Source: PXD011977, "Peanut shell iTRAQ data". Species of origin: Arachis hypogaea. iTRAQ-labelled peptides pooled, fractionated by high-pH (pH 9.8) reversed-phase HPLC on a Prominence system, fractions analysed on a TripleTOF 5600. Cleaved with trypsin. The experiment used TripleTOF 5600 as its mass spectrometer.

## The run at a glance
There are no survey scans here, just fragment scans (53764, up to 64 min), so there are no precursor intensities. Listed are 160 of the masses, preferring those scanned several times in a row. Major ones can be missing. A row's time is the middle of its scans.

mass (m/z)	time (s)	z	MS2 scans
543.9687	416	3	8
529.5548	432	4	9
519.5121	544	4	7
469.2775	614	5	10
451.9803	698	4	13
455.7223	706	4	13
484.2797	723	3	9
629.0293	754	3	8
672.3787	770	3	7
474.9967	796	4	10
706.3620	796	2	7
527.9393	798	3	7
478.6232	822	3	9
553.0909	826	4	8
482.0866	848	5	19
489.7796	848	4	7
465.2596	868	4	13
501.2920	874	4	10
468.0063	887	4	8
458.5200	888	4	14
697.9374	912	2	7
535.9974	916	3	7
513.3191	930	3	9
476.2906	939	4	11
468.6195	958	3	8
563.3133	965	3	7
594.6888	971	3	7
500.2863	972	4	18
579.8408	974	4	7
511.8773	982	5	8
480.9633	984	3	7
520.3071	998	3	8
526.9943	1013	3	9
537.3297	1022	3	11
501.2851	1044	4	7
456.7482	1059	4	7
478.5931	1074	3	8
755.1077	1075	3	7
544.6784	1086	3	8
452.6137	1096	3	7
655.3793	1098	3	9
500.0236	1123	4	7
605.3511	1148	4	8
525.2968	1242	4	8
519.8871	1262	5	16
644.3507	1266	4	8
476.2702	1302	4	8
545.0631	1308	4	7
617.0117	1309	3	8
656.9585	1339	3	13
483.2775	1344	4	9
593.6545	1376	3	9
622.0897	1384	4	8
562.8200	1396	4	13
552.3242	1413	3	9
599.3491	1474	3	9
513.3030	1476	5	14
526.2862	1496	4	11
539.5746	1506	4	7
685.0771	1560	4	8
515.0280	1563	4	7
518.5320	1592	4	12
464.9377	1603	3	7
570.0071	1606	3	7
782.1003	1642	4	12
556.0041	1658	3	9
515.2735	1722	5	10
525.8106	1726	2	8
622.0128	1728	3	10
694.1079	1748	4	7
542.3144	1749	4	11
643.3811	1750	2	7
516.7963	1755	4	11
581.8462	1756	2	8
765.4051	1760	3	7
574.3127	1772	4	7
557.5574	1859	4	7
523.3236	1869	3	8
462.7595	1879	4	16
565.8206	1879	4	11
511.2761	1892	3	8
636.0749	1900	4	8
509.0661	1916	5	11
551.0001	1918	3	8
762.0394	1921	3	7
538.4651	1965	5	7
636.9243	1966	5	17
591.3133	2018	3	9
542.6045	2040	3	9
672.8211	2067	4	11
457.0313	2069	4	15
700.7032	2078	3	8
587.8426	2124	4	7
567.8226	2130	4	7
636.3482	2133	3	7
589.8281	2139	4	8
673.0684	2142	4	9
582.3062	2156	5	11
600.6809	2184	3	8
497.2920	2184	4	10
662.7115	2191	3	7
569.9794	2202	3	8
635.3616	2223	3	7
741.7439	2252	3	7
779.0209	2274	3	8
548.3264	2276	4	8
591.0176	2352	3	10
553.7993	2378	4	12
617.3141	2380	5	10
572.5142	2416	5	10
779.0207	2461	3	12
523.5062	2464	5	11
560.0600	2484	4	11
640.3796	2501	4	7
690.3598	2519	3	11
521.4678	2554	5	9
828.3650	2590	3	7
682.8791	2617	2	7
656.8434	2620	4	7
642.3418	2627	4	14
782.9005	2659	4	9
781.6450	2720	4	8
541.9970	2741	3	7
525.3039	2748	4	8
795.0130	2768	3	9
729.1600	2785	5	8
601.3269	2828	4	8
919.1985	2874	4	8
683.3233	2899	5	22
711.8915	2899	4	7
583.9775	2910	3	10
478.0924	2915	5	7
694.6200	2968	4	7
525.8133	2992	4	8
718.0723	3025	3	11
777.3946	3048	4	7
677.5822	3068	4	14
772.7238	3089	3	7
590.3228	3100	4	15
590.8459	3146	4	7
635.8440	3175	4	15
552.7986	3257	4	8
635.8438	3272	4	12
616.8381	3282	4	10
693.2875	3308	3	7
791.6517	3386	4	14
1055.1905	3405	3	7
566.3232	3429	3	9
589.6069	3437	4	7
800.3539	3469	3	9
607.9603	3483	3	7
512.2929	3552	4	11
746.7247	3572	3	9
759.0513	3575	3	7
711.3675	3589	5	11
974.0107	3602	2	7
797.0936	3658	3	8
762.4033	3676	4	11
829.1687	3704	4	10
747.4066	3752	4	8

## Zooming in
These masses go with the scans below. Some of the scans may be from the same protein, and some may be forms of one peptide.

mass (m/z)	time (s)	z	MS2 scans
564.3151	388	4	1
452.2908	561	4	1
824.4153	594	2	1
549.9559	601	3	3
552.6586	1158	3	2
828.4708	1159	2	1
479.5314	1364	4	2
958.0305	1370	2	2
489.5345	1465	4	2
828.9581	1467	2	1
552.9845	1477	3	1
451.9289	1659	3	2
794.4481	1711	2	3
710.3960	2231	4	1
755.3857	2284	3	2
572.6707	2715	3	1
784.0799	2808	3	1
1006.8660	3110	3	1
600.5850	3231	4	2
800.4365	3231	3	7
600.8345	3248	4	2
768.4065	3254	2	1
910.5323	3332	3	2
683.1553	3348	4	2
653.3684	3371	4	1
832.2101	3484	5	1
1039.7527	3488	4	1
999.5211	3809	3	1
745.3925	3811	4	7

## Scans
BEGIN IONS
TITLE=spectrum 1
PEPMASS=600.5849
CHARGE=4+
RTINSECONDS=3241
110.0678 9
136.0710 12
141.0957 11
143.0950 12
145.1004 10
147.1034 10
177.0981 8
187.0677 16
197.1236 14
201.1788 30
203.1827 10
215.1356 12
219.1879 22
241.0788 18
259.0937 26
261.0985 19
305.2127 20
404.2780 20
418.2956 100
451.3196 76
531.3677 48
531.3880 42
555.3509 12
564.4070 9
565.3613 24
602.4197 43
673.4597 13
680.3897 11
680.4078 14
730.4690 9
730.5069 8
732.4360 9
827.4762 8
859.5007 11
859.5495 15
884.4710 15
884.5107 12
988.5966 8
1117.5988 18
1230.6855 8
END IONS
Candidate: (+304.21)-LLAAGEEEIITAGFDNK(+304.21)
Match confidence: confident
Lower-ranked matches: none
From: Uncharacterized protein (Ahy_A09g042154, A0A445BEX1)
Interpreted peaks: int(EE) at 259.0937 | tag ion at 305.2127 | b1 at 418.2956 | y1 at 451.3196 | b2 at 531.3880 | y2 at 565.3613 | b3 at 602.4197 | b4 at 673.4597 | y3 at 680.3897 | b5 at 730.4690 | y5 at 884.4710 | b8 at 1117.5988 | b9 at 1230.6855

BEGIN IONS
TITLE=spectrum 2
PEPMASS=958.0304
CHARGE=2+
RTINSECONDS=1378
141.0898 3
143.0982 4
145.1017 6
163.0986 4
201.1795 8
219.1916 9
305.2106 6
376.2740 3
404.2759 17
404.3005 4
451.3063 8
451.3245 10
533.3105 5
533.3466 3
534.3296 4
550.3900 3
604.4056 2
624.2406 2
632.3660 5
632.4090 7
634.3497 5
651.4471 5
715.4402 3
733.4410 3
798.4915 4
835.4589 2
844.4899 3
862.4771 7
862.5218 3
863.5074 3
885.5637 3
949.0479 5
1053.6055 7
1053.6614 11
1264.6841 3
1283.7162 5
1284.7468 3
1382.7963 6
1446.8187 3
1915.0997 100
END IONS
Candidate: (+304.21)-VEVTEPASFTVK(+304.21)
Match confidence: confident
Lower-ranked matches: none
From: Single-stranded DNA binding protein Ssb-like OB fold domain-containing protein (Ahy_A03g011090, A0A445DPJ7)
Interpreted peaks: tag ion at 305.2106 | b1 at 404.2759 | y1 at 451.3245 | y2 at 550.3900 | a3 at 604.4056 | y3 at 651.4471 | b4-H2O at 715.4402 | b4 at 733.4410 | y4 at 798.4915 | b5 at 862.4771 | precursor-H2O 2+ at 949.0479 | y7 at 1053.6055 | b9 at 1264.6841 | y9 at 1283.7162 | y10 at 1382.7963 | precursor at 1915.0997

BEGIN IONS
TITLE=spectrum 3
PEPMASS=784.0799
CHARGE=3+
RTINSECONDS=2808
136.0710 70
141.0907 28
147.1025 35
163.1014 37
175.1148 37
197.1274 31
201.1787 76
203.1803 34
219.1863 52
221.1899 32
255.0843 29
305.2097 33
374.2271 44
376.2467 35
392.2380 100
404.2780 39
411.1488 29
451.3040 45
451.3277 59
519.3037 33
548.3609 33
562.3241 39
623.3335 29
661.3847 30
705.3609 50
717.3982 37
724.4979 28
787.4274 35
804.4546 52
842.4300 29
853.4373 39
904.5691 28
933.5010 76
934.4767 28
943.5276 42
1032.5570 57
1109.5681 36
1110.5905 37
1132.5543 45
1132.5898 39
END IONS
Candidate: not identified

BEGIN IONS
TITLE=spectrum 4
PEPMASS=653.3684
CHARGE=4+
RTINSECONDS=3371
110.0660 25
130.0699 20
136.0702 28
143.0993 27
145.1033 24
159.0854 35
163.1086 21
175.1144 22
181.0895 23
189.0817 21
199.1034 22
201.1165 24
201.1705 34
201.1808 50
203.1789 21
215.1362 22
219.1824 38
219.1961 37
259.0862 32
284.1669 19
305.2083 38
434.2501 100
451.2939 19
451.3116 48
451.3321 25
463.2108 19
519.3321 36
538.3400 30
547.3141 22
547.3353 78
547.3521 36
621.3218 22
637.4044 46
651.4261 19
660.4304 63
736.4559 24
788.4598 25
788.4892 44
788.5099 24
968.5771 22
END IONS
Candidate: (+304.21)-EIIQPTIVDPVSFMVWK(+304.21)
Match confidence: probable
Lower-ranked matches: none
From: Methylenetetrahydrofolate reductase (Ahy_A01g003736, A0A445ETR1)
Interpreted peaks: tag ion at 305.2083 | b1 at 434.2501 | y1 at 451.3116 | a2 at 519.3321 | b2 at 547.3353 | y2 at 637.4044 | b3 at 660.4304 | y3 at 736.4559 | b4 at 788.4892 | b6-H2O at 968.5771

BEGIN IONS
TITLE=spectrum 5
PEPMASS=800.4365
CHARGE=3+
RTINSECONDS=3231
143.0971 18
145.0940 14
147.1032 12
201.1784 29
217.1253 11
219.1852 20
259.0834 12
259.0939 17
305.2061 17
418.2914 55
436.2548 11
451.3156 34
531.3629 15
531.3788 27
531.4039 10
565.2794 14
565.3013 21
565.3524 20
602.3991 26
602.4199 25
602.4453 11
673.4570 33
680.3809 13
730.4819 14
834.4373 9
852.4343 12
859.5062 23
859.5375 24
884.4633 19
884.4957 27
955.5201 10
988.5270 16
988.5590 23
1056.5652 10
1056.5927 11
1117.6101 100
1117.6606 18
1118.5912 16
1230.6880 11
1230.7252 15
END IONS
Same neutral mass as scan 1, at another charge and at about the same time. Shared peaks include that scan's b4, b5, b8, b9, y1, y2, y3 and y5.
Candidate: (+304.21)-LLAAGEEEIITAGFDNK(+304.21)
Match confidence: confident
Lower-ranked matches: none
From: Uncharacterized protein (Ahy_A09g042154, A0A445BEX1)
Interpreted peaks: int(EE) at 259.0939 | b1 at 418.2914 | y1 at 451.3156 | b2 at 531.3788 | y2 at 565.3524 | b3 at 602.4199 | b4 at 673.4570 | y3 at 680.3809 | b5 at 730.4819 | b6 at 859.5062 | y5 at 884.4633 | y6 at 955.5201 | b7 at 988.5590 | y7 at 1056.5652 | b8 at 1117.6101 | b9 at 1230.6880

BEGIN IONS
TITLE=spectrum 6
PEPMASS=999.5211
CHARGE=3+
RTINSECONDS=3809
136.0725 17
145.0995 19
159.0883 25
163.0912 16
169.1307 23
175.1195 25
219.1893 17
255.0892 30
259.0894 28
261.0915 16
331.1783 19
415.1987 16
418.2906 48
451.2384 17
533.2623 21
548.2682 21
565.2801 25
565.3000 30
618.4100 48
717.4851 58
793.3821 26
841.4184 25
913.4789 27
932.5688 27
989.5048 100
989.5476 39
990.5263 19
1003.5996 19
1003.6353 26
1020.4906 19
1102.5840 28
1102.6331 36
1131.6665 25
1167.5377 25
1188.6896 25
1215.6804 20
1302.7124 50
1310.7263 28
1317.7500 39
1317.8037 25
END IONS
Candidate: (+304.21)-LSLVTNAQGEVM(+15.99)ESLLPVLDNFER with an M+2 precursor
Match confidence: confident
Lower-ranked matches: none
From: GrpE protein homolog (Ahy_B06g083845, A0A444YQR0)
Interpreted peaks: y1 at 175.1195 | b1 at 418.2906 | y3 at 451.2384 | y4 at 565.2801 | b3 at 618.4100 | b4 at 717.4851 | y6 at 793.3821 | b6 at 932.5688 | y8 at 989.5048 | b7 at 1003.5996 | y9 at 1102.5840 | b8 at 1131.6665 | b9 at 1188.6896 | y10 at 1215.6804 | y11 at 1302.7124 | b10 at 1317.7500

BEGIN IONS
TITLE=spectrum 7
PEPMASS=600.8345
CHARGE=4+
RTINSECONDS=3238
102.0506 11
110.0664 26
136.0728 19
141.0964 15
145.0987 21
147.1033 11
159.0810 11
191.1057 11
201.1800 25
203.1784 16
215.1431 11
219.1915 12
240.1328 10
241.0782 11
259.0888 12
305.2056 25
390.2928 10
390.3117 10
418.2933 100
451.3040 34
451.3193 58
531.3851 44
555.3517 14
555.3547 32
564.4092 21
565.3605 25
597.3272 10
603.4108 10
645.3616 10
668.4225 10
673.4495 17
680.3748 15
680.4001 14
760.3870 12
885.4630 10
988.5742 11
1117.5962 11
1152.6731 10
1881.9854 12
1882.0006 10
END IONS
Candidate: (+304.21)-LLAAGEEEIITAGFDNK(+304.21) with an M+1 precursor
Match confidence: confident
Lower-ranked matches: none
From: Uncharacterized protein (Ahy_A09g042154, A0A445BEX1)
Interpreted peaks: b1 at 418.2933 | y1 at 451.3193 | b2 at 531.3851 | y2 at 565.3605 | b4 at 673.4495 | y3 at 680.4001 | b7 at 988.5742 | b8 at 1117.5962

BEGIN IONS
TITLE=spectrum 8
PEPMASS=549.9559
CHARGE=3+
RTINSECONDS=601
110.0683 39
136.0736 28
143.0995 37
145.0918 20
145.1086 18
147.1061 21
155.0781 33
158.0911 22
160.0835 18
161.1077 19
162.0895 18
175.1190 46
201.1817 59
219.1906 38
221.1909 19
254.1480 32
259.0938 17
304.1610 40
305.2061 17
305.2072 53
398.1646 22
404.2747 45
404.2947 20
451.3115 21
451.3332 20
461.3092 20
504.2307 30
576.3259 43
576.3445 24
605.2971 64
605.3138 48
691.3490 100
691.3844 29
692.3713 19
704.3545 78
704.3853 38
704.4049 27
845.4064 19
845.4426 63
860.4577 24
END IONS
Candidate: (+304.21)-VGDDPGVVTAEER
Match confidence: confident
Lower-ranked matches: none
From: CL1 (Ahy_A07g036480, A0A445CGA6)
Interpreted peaks: y1-NH3 at 158.0911 | y1 at 175.1190 | int(PGV) at 254.1480 | int(EE) at 259.0938 | y2 at 304.1610 | b1 at 404.2747 | b2 at 461.3092 | b3 at 576.3259 | y5 at 605.2971 | b4 at 691.3490 | y6 at 704.3545 | b6 at 845.4426 | y8 at 860.4577

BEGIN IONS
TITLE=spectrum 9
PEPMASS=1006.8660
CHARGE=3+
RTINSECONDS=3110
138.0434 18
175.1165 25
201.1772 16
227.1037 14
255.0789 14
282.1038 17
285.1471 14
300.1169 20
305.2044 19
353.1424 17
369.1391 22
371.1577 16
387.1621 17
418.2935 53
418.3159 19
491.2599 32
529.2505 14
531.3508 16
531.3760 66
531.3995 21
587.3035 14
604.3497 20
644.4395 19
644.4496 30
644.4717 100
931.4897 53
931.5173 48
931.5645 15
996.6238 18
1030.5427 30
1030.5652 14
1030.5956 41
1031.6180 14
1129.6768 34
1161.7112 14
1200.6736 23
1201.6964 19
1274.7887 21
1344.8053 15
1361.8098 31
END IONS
Candidate: (+304.21)-ILIPEGSFLSPSDSAAVVGGNVLTSQR
Match confidence: probable
Lower-ranked matches: none
From: 5-oxoprolinase (Ahy_A02g008171, A0A445EEG1)
Interpreted peaks: y1 at 175.1165 | int(PE) at 227.1037 | int(PEGS) at 371.1577 | b1 at 418.2935 | y4 at 491.2599 | b2 at 531.3760 | y5-NH3 at 587.3035 | y5 at 604.3497 | b3 at 644.4717 | y9 at 931.4897 | y10 at 1030.5652 | y12 at 1200.6736 | b9 at 1274.7887 | b10 at 1361.8098

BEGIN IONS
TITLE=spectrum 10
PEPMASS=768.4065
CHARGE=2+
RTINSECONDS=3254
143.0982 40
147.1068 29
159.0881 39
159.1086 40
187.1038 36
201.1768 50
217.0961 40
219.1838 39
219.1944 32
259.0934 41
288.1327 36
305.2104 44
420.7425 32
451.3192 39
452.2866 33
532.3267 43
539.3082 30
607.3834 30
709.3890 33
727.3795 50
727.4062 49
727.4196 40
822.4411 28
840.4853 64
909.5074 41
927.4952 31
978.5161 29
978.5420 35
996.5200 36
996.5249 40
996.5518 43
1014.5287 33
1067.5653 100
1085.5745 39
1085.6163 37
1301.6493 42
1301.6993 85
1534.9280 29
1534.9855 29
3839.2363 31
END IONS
Candidate: (+304.21)-FSSTLSSAFSVV
Match confidence: confident
Lower-ranked matches: none
From: Golgi apparatus membrane protein TVP23 (DS421_19g650720, A0A6B9V7J8)
Interpreted peaks: tag ion at 305.2104 | b1 at 452.2866 | b2 at 539.3082 | b4-H2O at 709.3890 | b4 at 727.3795 | b5 at 840.4853 | b6-H2O at 909.5074 | b6 at 927.4952 | b7-H2O at 996.5249 | b7 at 1014.5287 | b8-H2O at 1067.5653 | b8 at 1085.5745 | b10-H2O at 1301.6493

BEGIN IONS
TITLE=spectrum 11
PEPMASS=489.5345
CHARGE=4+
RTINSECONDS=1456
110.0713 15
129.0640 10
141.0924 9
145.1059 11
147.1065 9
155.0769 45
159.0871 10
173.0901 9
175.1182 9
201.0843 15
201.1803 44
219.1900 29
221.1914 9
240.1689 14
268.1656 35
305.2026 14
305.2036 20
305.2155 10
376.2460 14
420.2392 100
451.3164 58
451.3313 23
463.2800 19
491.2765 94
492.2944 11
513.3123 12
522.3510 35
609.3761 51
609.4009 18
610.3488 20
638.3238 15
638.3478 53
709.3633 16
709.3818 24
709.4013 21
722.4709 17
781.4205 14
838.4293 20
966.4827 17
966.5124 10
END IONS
Candidate: (+304.21)-DAFAEQPGLLSAK(+304.21)
Match confidence: confident
Lower-ranked matches: none
From: RRM domain-containing protein (Ahy_B10g105838, A0A444X8Y8)
Interpreted peaks: int(PGL) at 268.1656 | y3 2+ at 305.2026 | b1 at 420.2392 | y1 at 451.3164 | a2 at 463.2800 | b2 at 491.2765 | y2 at 522.3510 | y3 at 609.3761 | a3 at 610.3488 | b3 at 638.3478 | b4 at 709.3818 | y4 at 722.4709 | b5 at 838.4293 | b6 at 966.4827

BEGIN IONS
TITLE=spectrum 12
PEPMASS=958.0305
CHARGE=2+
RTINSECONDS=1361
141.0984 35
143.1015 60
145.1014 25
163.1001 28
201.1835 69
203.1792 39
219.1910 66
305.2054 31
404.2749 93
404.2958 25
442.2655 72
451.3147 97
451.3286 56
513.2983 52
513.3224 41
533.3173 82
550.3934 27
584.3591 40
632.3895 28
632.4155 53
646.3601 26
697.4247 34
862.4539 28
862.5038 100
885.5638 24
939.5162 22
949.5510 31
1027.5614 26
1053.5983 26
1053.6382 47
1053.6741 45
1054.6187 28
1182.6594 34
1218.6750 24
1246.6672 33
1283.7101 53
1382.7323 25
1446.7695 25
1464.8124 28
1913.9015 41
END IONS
The same precursor as scan 2 and at about the same time. The peaks in common include scan 2's b1, y1, y2 and y9.
Candidate: (+304.21)-VEVTEPASFTVK(+304.21)
Match confidence: confident
Lower-ranked matches: none
From: Single-stranded DNA binding protein Ssb-like OB fold domain-containing protein (Ahy_A03g011090, A0A445DPJ7)
Interpreted peaks: b1 at 404.2749 | y1 at 451.3147 | b2 at 533.3173 | y2 at 550.3934 | b3 at 632.3895 | precursor-NH3 2+ at 949.5510 | y7 at 1053.6382 | y8 at 1182.6594 | b9-H2O at 1246.6672 | y9 at 1283.7101 | b11-H2O at 1446.7695 | b11 at 1464.8124

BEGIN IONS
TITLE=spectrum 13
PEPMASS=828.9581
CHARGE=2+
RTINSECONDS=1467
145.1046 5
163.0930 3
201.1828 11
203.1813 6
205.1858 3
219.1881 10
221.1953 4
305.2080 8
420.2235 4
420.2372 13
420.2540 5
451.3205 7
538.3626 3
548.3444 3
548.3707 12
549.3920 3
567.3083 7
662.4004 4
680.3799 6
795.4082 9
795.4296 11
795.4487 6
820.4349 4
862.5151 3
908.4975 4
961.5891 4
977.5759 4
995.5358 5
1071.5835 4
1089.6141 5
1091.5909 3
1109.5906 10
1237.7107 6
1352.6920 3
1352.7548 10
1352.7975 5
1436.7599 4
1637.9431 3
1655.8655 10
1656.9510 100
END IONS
Candidate: (+304.21)-DFLDISNPK(+304.21)
Match confidence: confident
Lower-ranked matches: none
From: Ubiquitin fusion degradation protein (Ahy_B03g062462, A0A444ZU76)
Interpreted peaks: b1 at 420.2372 | y1 at 451.3205 | y2 at 548.3707 | b2 at 567.3083 | b3 at 680.3799 | b4 at 795.4296 | y5 at 862.5151 | b5 at 908.4975 | y6 at 977.5759 | b6 at 995.5358 | b7 at 1109.5906 | y8 at 1237.7107 | precursor at 1656.9510

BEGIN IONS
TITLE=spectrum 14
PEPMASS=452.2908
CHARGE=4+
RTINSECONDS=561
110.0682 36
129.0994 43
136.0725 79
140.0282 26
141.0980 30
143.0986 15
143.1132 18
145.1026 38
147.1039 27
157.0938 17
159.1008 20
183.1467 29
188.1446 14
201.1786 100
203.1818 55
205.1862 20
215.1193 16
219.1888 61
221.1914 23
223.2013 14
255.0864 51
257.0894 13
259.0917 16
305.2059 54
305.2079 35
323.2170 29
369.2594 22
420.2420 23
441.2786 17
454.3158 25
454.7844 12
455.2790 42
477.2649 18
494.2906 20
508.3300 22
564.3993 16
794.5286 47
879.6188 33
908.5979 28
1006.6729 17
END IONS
Candidate: (+304.21)-K(+304.21)GIVYEGK(+304.21)
Match confidence: probable
Lower-ranked matches: none
From: Uncharacterized protein (Ahy_A09g042154, A0A445BEX1)
Interpreted peaks: Imm-Y at 136.0725 | tag ion at 305.2079 | b1 2+ at 369.2594 | b3 2+ at 454.3158 | y2 at 508.3300 | b2 at 794.5286 | a3 at 879.6188 | b4 at 1006.6729

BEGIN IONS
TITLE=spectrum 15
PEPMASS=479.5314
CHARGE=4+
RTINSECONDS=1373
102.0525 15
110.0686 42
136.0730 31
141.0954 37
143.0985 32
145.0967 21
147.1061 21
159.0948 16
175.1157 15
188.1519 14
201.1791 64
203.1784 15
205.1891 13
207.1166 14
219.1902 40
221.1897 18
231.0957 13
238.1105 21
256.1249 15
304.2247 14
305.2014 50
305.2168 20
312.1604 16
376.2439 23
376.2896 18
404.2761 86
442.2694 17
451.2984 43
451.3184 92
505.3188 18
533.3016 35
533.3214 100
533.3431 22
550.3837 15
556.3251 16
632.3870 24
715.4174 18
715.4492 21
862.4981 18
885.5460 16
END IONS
The same neutral mass as scan 12, at another charge and at about the same time. The peaks in common include that scan's b1, b2, b3, y1 and y2.
Candidate: (+304.21)-VEVTEPASFTVK(+304.21)
Match confidence: confident
Lower-ranked matches: none
From: Single-stranded DNA binding protein Ssb-like OB fold domain-containing protein (Ahy_A03g011090, A0A445DPJ7)
Interpreted peaks: a1 at 376.2896 | b1 at 404.2761 | y1 at 451.3184 | a2 at 505.3188 | b2 at 533.3214 | y2 at 550.3837 | b3 at 632.3870 | b4-H2O at 715.4174 | b5 at 862.4981 | y5 at 885.5460

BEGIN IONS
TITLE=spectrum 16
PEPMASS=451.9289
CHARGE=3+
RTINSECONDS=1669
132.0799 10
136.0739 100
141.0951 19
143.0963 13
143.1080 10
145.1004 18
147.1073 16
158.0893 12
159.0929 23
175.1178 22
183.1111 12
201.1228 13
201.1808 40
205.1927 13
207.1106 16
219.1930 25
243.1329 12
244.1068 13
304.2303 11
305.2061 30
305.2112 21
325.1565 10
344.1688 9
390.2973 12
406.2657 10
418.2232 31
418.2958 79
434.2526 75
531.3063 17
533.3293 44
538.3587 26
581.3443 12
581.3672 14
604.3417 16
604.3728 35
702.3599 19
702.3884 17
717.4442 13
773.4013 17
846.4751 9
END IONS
Candidate: (+304.21)-LYAGNLGWR
Match confidence: confident
Lower-ranked matches: none
From: RRM domain-containing protein (Ahy_B10g105838, A0A444X8Y8)
Interpreted peaks: Imm-Y at 136.0739 | y1-NH3 at 158.0893 | Imm-W at 159.0929 | y1 at 175.1178 | tag ion at 305.2112 | y2-NH3 at 344.1688 | a1 at 390.2973 | y3 at 418.2232 | b1 at 418.2958 | y4 at 531.3063 | b2 at 581.3672 | y6 at 702.3599 | y7 at 773.4013

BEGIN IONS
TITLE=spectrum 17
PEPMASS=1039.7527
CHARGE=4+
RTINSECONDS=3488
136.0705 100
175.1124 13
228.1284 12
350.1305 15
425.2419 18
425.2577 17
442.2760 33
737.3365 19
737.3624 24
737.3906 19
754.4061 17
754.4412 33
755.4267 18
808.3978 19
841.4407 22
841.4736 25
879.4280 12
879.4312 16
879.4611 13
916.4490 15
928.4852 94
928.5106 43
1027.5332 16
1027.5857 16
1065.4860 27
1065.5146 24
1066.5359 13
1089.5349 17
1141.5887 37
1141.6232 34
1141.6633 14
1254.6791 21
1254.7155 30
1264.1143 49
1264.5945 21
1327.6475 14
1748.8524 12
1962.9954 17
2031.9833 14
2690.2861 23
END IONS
Candidate: (+304.21)-TSEDAAADYVQGVHTLSQYADYLVINVSSPNTPGLR
Match confidence: probable
Lower-ranked matches: none
From: Dihydroorotate dehydrogenase (quinone), mitochondrial (Ahy_B09g099659, A0A444XUE9)
Interpreted peaks: y4-NH3 at 425.2577 | y4 at 442.2760 | b4 at 737.3624 | y7-NH3 at 737.3906 | y7 at 754.4061 | b5 at 808.3978 | y8 at 841.4407 | b6 at 879.4312 | b15-H2O 2+ at 916.4490 | y9 at 928.4852 | y10 at 1027.5332 | b8 at 1065.4860 | b18 2+ at 1089.5349 | y11 at 1141.5887 | y12 at 1254.6791 | b21 2+ at 1264.1143 | b10 at 1327.6475 | b14 at 1748.8524 | b16 at 1962.9954 | b17-H2O at 2031.9833 | b22 at 2690.2861

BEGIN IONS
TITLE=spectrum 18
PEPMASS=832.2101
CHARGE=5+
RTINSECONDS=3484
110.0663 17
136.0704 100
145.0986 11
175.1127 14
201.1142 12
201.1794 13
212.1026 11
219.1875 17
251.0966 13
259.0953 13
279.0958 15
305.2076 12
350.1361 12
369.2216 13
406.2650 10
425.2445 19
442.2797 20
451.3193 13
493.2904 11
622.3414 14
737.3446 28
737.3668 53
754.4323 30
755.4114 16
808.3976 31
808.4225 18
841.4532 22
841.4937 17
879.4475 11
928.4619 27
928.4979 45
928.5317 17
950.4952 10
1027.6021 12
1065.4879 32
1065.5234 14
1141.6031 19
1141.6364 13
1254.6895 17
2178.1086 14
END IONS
Candidate: (+304.21)-TSEDAAADYVQGVHTLSQYADYLVINVSSPNTPGLR with an M+1 precursor
Match confidence: likely
Lower-ranked matches: (+304.21)-TSEDAAADYVQ(+0.98)GVHTLSQYADYLVINVSSPNTPGLR, unlikely; (+304.21)-TSEDAAADYVQGVHTLSQ(+0.98)YADYLVINVSSPNTPGLR, unlikely
From: Dihydroorotate dehydrogenase (quinone), mitochondrial (Ahy_B09g099659, A0A444XUE9)
Interpreted peaks under the best match: int(PN) at 212.1026 | int(ADY) at 350.1361 | b1 at 406.2650 | y4-NH3 at 425.2445 | y4 at 442.2797 | b2 at 493.2904 | b3 at 622.3414 | b4 at 737.3668 | y7 at 754.4323 | b5 at 808.3976 | y8 at 841.4532 | b6 at 879.4475 | y9 at 928.4979 | b7 at 950.4952 | b8 at 1065.4879 | y11 at 1141.6031 | y12 at 1254.6895 | b18 at 2178.1086

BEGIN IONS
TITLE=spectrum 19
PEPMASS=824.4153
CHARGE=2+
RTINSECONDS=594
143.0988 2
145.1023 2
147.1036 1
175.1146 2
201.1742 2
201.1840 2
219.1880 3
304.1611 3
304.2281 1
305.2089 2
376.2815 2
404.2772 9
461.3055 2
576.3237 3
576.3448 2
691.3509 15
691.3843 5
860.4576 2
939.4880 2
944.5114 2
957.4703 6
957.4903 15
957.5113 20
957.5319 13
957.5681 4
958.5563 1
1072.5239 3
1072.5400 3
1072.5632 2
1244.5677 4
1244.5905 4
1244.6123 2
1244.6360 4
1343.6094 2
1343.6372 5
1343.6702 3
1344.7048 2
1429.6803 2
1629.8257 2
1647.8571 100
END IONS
Same neutral mass as scan 8, in a different charge state and at about the same time. The peaks in common include scan 8's b1, b2, b3, b4, y2 and y8.
Candidate: (+304.21)-VGDDPGVVTAEER
Match confidence: confident
Lower-ranked matches: none
From: CL1 (Ahy_A07g036480, A0A445CGA6)
Interpreted peaks: y2 at 304.1611 | a1 at 376.2815 | b1 at 404.2772 | b2 at 461.3055 | b3 at 576.3237 | b4 at 691.3509 | y8 at 860.4576 | y9-H2O at 939.4880 | b7 at 944.5114 | y9 at 957.4903 | y10 at 1072.5239 | y12 at 1244.5677 | b11 at 1344.7048

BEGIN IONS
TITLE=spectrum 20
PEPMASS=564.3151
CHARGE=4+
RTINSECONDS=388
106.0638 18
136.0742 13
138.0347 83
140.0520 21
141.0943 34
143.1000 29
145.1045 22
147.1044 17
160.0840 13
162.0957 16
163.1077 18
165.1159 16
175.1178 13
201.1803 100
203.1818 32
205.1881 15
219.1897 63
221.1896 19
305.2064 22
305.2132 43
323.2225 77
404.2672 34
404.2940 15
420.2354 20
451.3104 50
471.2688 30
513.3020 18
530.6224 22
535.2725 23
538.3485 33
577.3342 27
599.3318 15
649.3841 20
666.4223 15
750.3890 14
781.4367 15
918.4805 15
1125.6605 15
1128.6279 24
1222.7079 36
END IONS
Candidate: (+304.21)-DVLEVLTENRENSK(+304.21)
Match confidence: possible
Lower-ranked matches: none
From: ADP-ribosyl cyclase/cyclic ADP-ribose hydrolase (Ahy_A03g016502, A0A445E3N7), if the peptide is right
Interpreted peaks: tag ion at 305.2132 | b1 at 420.2354 | y1 at 451.3104 | y2 at 538.3485 | y4 at 781.4367

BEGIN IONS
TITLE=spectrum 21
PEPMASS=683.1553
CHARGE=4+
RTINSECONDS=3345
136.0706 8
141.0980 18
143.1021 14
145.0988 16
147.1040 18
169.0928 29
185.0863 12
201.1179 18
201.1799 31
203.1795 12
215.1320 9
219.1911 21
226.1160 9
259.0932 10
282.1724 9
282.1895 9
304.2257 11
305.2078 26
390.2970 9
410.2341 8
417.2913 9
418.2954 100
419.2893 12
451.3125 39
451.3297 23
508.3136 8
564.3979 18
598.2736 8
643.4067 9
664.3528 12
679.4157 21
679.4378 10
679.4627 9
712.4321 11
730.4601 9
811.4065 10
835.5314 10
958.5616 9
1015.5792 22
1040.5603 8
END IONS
Candidate: (+304.21)-IPAGSLDGLTTIVPALAGVN(+0.98)IK(+304.21)
Match confidence: probable
Lower-ranked matches: none
From: Uncharacterized protein (Ahy_A04g017068, A0A445D9V5)
Interpreted peaks: a1 at 390.2970 | b1 at 418.2954 | y1 at 451.3125 | y2 at 564.3979 | b4 at 643.4067 | y3 at 679.4378 | b5-H2O at 712.4321 | y5 at 835.5314 | b7 at 958.5616 | b8 at 1015.5792

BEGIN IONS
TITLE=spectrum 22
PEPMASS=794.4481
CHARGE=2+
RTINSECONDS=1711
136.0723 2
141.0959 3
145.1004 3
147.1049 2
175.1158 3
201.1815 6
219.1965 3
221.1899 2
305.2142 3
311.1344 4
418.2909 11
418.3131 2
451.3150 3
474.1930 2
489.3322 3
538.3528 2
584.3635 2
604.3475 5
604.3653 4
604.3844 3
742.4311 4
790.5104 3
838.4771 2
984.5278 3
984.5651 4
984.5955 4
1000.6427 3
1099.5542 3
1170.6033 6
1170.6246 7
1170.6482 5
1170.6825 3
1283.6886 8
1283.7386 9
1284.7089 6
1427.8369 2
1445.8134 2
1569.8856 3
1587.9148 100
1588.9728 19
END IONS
Candidate: (+304.21)-LADLESAPAAVAR
Match confidence: probable
Lower-ranked matches: none
From: phosphoenolpyruvate carboxylase (Ahy_B02g057774, A0A445ACW6)
Interpreted peaks: y1 at 175.1158 | b1 at 418.2909 | b2 at 489.3322 | b3 at 604.3653 | y8 at 742.4311 | y10 at 984.5651 | y11 at 1099.5542 | y12 at 1170.6033

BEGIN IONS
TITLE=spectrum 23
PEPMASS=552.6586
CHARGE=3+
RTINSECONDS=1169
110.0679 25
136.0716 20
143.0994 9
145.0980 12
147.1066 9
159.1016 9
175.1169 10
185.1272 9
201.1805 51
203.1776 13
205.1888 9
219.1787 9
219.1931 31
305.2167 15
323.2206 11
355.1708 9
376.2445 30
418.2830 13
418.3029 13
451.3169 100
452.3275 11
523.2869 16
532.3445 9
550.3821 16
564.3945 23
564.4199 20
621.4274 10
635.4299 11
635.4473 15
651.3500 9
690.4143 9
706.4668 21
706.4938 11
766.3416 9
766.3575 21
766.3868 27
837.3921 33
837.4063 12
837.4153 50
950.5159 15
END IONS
Candidate: (+304.21)-AM(+15.99)QDALAALK(+304.21)
Match confidence: confident
Lower-ranked matches: none
From: Uncharacterized protein (Ahy_A04g017068, A0A445D9V5)
Interpreted peaks: b1 at 376.2445 | y1 at 451.3169 | b2 at 523.2869 | y2 at 564.3945 | y3 at 635.4473 | b3 at 651.3500 | y4 at 706.4668 | b4 at 766.3575 | b5 at 837.4063

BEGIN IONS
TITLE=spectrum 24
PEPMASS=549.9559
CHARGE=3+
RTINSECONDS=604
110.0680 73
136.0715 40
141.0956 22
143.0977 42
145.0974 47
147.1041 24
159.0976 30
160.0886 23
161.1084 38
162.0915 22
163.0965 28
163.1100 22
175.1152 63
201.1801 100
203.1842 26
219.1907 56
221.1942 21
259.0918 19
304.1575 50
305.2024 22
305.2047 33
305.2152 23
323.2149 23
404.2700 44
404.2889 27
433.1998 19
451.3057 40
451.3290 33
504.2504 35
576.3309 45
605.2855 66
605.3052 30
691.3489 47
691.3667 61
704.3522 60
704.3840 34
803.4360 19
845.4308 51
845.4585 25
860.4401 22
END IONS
Same precursor as scan 8 and at about the same time. Shared peaks include scan 8's b3, b4, b6, y1, y2, y5, y6 and y8.
Candidate: (+304.21)-VGDDPGVVTAEER
Match confidence: confident
Lower-ranked matches: none
From: CL1 (Ahy_A07g036480, A0A445CGA6)
Interpreted peaks: y1 at 175.1152 | y2 at 304.1575 | b1 at 404.2889 | y3 at 433.1998 | y4 at 504.2504 | b3 at 576.3309 | y5 at 605.2855 | b4 at 691.3489 | y6 at 704.3522 | y7 at 803.4360 | b6 at 845.4308 | y8 at 860.4401

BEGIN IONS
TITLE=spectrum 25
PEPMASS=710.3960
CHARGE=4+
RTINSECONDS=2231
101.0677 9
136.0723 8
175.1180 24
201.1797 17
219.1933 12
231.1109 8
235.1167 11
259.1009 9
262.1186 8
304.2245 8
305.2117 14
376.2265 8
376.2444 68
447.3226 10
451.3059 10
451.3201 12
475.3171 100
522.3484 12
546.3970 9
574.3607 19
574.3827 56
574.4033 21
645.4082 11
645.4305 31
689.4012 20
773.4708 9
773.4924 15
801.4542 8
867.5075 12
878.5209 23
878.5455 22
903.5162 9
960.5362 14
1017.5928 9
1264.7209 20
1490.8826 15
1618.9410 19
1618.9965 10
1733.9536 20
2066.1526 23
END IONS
Candidate: unidentified

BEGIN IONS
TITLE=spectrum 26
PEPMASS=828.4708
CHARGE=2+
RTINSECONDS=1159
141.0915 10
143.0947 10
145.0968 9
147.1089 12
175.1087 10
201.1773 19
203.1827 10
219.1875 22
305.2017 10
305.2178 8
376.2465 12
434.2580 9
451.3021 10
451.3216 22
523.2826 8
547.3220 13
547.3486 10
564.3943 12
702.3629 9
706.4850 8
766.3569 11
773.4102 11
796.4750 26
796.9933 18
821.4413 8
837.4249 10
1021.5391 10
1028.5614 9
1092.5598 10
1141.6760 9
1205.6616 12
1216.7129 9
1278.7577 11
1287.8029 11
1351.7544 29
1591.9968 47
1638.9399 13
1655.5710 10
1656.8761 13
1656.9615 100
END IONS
Same neutral mass as scan 23, in a different charge state and at about the same time. Shared peaks include that scan's b1, b2, b4, y1 and y2.
Candidate: (+304.21)-AM(+15.99)QDALAALK(+304.21)
Match confidence: confident
Lower-ranked matches: none
From: Uncharacterized protein (Ahy_A04g017068, A0A445D9V5)
Interpreted peaks: b1 at 376.2465 | y1 at 451.3216 | b2 at 523.2826 | y2 at 564.3943 | y4 at 706.4850 | b4 at 766.3569 | b5-CH4SO at 773.4102 | b7 at 1021.5391 | b8-CH4SO at 1028.5614 | b8 at 1092.5598 | b9 at 1205.6616 | y9-CH4SO at 1216.7129

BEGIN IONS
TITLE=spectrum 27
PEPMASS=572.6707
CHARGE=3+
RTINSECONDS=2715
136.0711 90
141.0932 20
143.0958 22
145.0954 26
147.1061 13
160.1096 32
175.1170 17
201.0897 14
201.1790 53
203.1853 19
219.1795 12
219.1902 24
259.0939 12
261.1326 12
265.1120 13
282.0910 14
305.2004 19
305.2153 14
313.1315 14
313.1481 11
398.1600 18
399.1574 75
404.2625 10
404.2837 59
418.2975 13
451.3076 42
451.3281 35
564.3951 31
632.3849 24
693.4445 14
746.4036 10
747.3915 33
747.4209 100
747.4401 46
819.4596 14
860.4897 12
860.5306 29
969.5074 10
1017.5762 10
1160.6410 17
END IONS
Candidate: (+304.21)-VLDDIYELK(+304.21)
Match confidence: confident
Lower-ranked matches: none
From: CDK5RAP3-like protein (Ahy_A02g007606, A0A445ED64)
Interpreted peaks: b1 at 404.2837 | y1 at 451.3076 | y2 at 564.3951 | b3 at 632.3849 | y3 at 693.4445 | b4 at 747.4209 | b5 at 860.4897

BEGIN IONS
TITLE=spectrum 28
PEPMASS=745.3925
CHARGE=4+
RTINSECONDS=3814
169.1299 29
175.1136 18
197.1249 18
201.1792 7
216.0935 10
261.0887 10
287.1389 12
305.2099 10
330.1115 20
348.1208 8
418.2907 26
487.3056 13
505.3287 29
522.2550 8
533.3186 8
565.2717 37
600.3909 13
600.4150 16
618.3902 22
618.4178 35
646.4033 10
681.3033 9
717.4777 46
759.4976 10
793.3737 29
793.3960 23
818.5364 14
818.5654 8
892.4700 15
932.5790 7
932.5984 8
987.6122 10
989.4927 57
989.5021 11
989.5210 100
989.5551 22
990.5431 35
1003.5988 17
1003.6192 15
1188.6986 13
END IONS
Candidate: (+304.21)-LSLVTNAQGEVMESLLPVLDNFER
Match confidence: confident
Lower-ranked matches: none
From: GrpE protein homolog (Ahy_B06g083845, A0A444YQR0)
Interpreted peaks: y2-NH3 at 287.1389 | tag ion at 305.2099 | int(MES-H2O) at 330.1115 | int(MES) at 348.1208 | b1 at 418.2907 | b2 at 505.3287 | y4 at 565.2717 | b3-H2O at 600.3909 | b3 at 618.4178 | b4 at 717.4777 | y6 at 793.3737 | b5 at 818.5364 | y7 at 892.4700 | b6 at 932.5790 | y8 at 989.5021 | b7 at 1003.5988 | b9 at 1188.6986

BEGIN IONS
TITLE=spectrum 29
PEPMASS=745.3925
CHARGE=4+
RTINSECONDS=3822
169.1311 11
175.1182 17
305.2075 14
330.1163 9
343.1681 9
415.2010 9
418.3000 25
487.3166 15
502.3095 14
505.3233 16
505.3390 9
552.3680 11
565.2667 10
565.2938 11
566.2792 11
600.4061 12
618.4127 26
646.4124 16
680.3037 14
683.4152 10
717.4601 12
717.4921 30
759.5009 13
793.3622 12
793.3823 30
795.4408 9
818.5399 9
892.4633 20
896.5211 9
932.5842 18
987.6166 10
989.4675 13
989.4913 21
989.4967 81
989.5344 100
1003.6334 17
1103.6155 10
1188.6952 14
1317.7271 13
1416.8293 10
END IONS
Same precursor as scan 28 and at about the same time. Shared peaks include scan 28's b4, b5, b6, b9, y4, y6, y7 and y8.
Candidate: (+304.21)-LSLVTNAQGEVMESLLPVLDNFER
Match confidence: confident
Lower-ranked matches: none
From: GrpE protein homolog (Ahy_B06g083845, A0A444YQR0)
Interpreted peaks: y1 at 175.1182 | b1 at 418.3000 | b2-H2O at 487.3166 | b2 at 505.3233 | y4 at 565.2667 | b3-H2O at 600.4061 | b3 at 618.4127 | y5 at 680.3037 | b4 at 717.4921 | y6 at 793.3823 | b5 at 818.5399 | y7 at 892.4633 | b6 at 932.5842 | y8 at 989.4967 | b9 at 1188.6952 | b10 at 1317.7271

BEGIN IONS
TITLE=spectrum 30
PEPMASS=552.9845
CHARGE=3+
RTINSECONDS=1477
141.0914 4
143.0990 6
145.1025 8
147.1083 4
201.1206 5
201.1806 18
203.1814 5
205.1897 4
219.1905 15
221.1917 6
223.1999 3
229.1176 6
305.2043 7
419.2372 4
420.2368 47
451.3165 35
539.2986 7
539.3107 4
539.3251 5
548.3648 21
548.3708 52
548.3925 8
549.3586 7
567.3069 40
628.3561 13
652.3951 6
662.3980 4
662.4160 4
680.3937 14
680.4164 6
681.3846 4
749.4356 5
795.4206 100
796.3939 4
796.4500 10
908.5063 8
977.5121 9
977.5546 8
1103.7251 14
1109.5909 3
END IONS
The same neutral mass as scan 13, at another charge and at about the same time. Recurring here: scan 13's b2, b3, b4, b5, b7, y1, y2 and y6.
Candidate: (+304.21)-DFLDISNPK(+304.21)
Match confidence: confident
Lower-ranked matches: none
From: Ubiquitin fusion degradation protein (Ahy_B03g062462, A0A444ZU76)
Interpreted peaks: int(LD) at 229.1176 | b1 at 420.2368 | y1 at 451.3165 | a2 at 539.3107 | y2 at 548.3708 | b2 at 567.3069 | a3 at 652.3951 | y3 at 662.4160 | b3 at 680.3937 | y4 at 749.4356 | b4 at 795.4206 | b5 at 908.5063 | b6-H2O at 977.5121 | y6 at 977.5546 | b7 at 1109.5909

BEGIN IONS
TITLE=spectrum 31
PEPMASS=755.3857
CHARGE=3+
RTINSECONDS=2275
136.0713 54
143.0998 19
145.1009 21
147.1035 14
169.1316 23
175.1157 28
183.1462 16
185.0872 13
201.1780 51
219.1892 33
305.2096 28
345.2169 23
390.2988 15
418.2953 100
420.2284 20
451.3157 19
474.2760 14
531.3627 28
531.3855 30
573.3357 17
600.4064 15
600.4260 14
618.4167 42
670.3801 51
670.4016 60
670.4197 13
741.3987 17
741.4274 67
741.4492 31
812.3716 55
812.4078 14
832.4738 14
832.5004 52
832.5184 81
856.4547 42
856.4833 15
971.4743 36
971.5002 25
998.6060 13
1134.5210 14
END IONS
Candidate: (+304.21)-LLSVDPSNYDDAPVEGIR
Match confidence: confident
Lower-ranked matches: none
From: 5-oxoprolinase (Ahy_A02g008171, A0A445EEG1)
Interpreted peaks: y1 at 175.1157 | tag ion at 305.2096 | a1 at 390.2988 | b1 at 418.2953 | y4 at 474.2760 | b2 at 531.3855 | y5 at 573.3357 | b3-H2O at 600.4064 | b3 at 618.4167 | y6 at 670.3801 | y7 at 741.4274 | b5 at 832.5004 | y8 at 856.4547 | y9 at 971.4743 | y10 at 1134.5210

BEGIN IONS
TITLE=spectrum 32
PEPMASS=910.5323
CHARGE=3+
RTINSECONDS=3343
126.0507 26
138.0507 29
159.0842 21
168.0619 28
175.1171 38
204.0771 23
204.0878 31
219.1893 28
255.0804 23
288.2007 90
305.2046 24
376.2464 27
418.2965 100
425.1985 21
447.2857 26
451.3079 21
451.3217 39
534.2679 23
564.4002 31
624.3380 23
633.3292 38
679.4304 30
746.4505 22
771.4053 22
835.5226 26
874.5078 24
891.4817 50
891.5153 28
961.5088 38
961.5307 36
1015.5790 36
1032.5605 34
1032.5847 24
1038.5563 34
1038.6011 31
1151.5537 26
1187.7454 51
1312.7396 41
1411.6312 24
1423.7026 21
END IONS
The same neutral mass as scan 21, in a different charge state and at about the same time. The peaks in common include that scan's b1, b8, y1, y2, y3 and y5.
Candidate: (+304.21)-IPAGSLDGLTTIVPALAGVN(+0.98)IK(+304.21)
Match confidence: probable
Lower-ranked matches: none
From: Uncharacterized protein (Ahy_A04g017068, A0A445D9V5)
Interpreted peaks: b1 at 418.2965 | y1 at 451.3217 | y2 at 564.4002 | y3 at 679.4304 | y5 at 835.5226 | b8 at 1015.5790 | y9 at 1187.7454 | b11-H2O at 1312.7396

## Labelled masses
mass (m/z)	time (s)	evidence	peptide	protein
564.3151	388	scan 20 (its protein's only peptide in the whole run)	(+304.21)-DVLEVLTENRENSK(+304.21) (only a guess)	ADP-ribosyl cyclase/cyclic ADP-ribose hydrolase (A0A445E3N7), if the peptide is right (rests on one peptide)
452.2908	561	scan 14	(+304.21)-K(+304.21)GIVYEGK(+304.21)	Uncharacterized protein (A0A445BEX1)
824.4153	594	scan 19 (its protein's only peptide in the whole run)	(+304.21)-VGDDPGVVTAEER	CL1 (A0A445CGA6) (rests on one peptide)
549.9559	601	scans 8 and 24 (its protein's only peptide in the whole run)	(+304.21)-VGDDPGVVTAEER	CL1 (A0A445CGA6) (rests on one peptide)
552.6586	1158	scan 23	(+304.21)-AM(+15.99)QDALAALK(+304.21)	Uncharacterized protein (A0A445D9V5)
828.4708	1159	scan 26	(+304.21)-AM(+15.99)QDALAALK(+304.21)	Uncharacterized protein (A0A445D9V5)
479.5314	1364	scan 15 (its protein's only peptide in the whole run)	(+304.21)-VEVTEPASFTVK(+304.21)	Single-stranded DNA binding protein Ssb-like OB fold domain-containing protein (A0A445DPJ7) (rests on one peptide)
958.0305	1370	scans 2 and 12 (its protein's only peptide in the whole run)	(+304.21)-VEVTEPASFTVK(+304.21)	Single-stranded DNA binding protein Ssb-like OB fold domain-containing protein (A0A445DPJ7) (rests on one peptide)
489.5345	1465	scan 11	(+304.21)-DAFAEQPGLLSAK(+304.21)	RRM domain-containing protein (A0A444X8Y8)
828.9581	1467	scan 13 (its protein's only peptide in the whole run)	(+304.21)-DFLDISNPK(+304.21)	Ubiquitin fusion degradation protein (A0A444ZU76) (rests on one peptide)
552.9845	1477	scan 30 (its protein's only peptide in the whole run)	(+304.21)-DFLDISNPK(+304.21)	Ubiquitin fusion degradation protein (A0A444ZU76) (rests on one peptide)
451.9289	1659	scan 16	(+304.21)-LYAGNLGWR	RRM domain-containing protein (A0A444X8Y8)
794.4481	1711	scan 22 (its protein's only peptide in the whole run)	(+304.21)-LADLESAPAAVAR	phosphoenolpyruvate carboxylase (A0A445ACW6) (rests on one peptide)
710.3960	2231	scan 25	unknown	-
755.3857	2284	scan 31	(+304.21)-LLSVDPSNYDDAPVEGIR	5-oxoprolinase (A0A445EEG1)
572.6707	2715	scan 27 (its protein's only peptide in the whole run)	(+304.21)-VLDDIYELK(+304.21)	CDK5RAP3-like protein (A0A445ED64) (rests on one peptide)
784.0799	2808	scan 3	unknown	-
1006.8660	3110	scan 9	(+304.21)-ILIPEGSFLSPSDSAAVVGGNVLTSQR	5-oxoprolinase (A0A445EEG1)
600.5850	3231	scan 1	(+304.21)-LLAAGEEEIITAGFDNK(+304.21)	Uncharacterized protein (A0A445BEX1)
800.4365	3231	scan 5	(+304.21)-LLAAGEEEIITAGFDNK(+304.21)	Uncharacterized protein (A0A445BEX1)
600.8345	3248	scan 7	(+304.21)-LLAAGEEEIITAGFDNK(+304.21) with an M+1 precursor	Uncharacterized protein (A0A445BEX1)
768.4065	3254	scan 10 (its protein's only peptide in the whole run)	(+304.21)-FSSTLSSAFSVV	Golgi apparatus membrane protein TVP23 (A0A6B9V7J8) (rests on one peptide)
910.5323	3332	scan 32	(+304.21)-IPAGSLDGLTTIVPALAGVN(+0.98)IK(+304.21)	Uncharacterized protein (A0A445D9V5)
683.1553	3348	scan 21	(+304.21)-IPAGSLDGLTTIVPALAGVN(+0.98)IK(+304.21)	Uncharacterized protein (A0A445D9V5)
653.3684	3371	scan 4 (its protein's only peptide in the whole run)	(+304.21)-EIIQPTIVDPVSFMVWK(+304.21)	Methylenetetrahydrofolate reductase (A0A445ETR1) (rests on one peptide)
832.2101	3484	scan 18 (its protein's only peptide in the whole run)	(+304.21)-TSEDAAADYVQGVHTLSQYADYLVINVSSPNTPGLR with an M+1 precursor (uncertain)	Dihydroorotate dehydrogenase (quinone), mitochondrial (A0A444XUE9) (rests on one peptide)
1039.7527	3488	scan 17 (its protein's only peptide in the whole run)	(+304.21)-TSEDAAADYVQGVHTLSQYADYLVINVSSPNTPGLR	Dihydroorotate dehydrogenase (quinone), mitochondrial (A0A444XUE9) (rests on one peptide)
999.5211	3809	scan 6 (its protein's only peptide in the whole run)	(+304.21)-LSLVTNAQGEVM(+15.99)ESLLPVLDNFER with an M+2 precursor	GrpE protein homolog (A0A444YQR0) (rests on one peptide)
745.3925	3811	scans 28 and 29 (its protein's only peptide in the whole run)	(+304.21)-LSLVTNAQGEVMESLLPVLDNFER	GrpE protein homolog (A0A444YQR0) (rests on one peptide)

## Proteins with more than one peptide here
- Scans 1, 5, 7 and 14: 2 peptides of Uncharacterized protein (Ahy_A09g042154, A0A445BEX1). These scans cover residues 281-288 and 442-458 of its 692 residues.
- Scans 9 and 31: 2 peptides of 5-oxoprolinase (Ahy_A02g008171, A0A445EEG1). These scans cover residues 113-130 and 1145-1171 of its 1343 residues.
- Scans 11 and 16: 2 peptides of RRM domain-containing protein (Ahy_B10g105838, A0A444X8Y8). These scans cover residues 211-219 and 227-239 of its 309 residues.
- Scans 21, 23, 26 and 32: 2 peptides of Uncharacterized protein (Ahy_A04g017068, A0A445D9V5). These scans cover residues 330-339 and 389-410 of its 446 residues.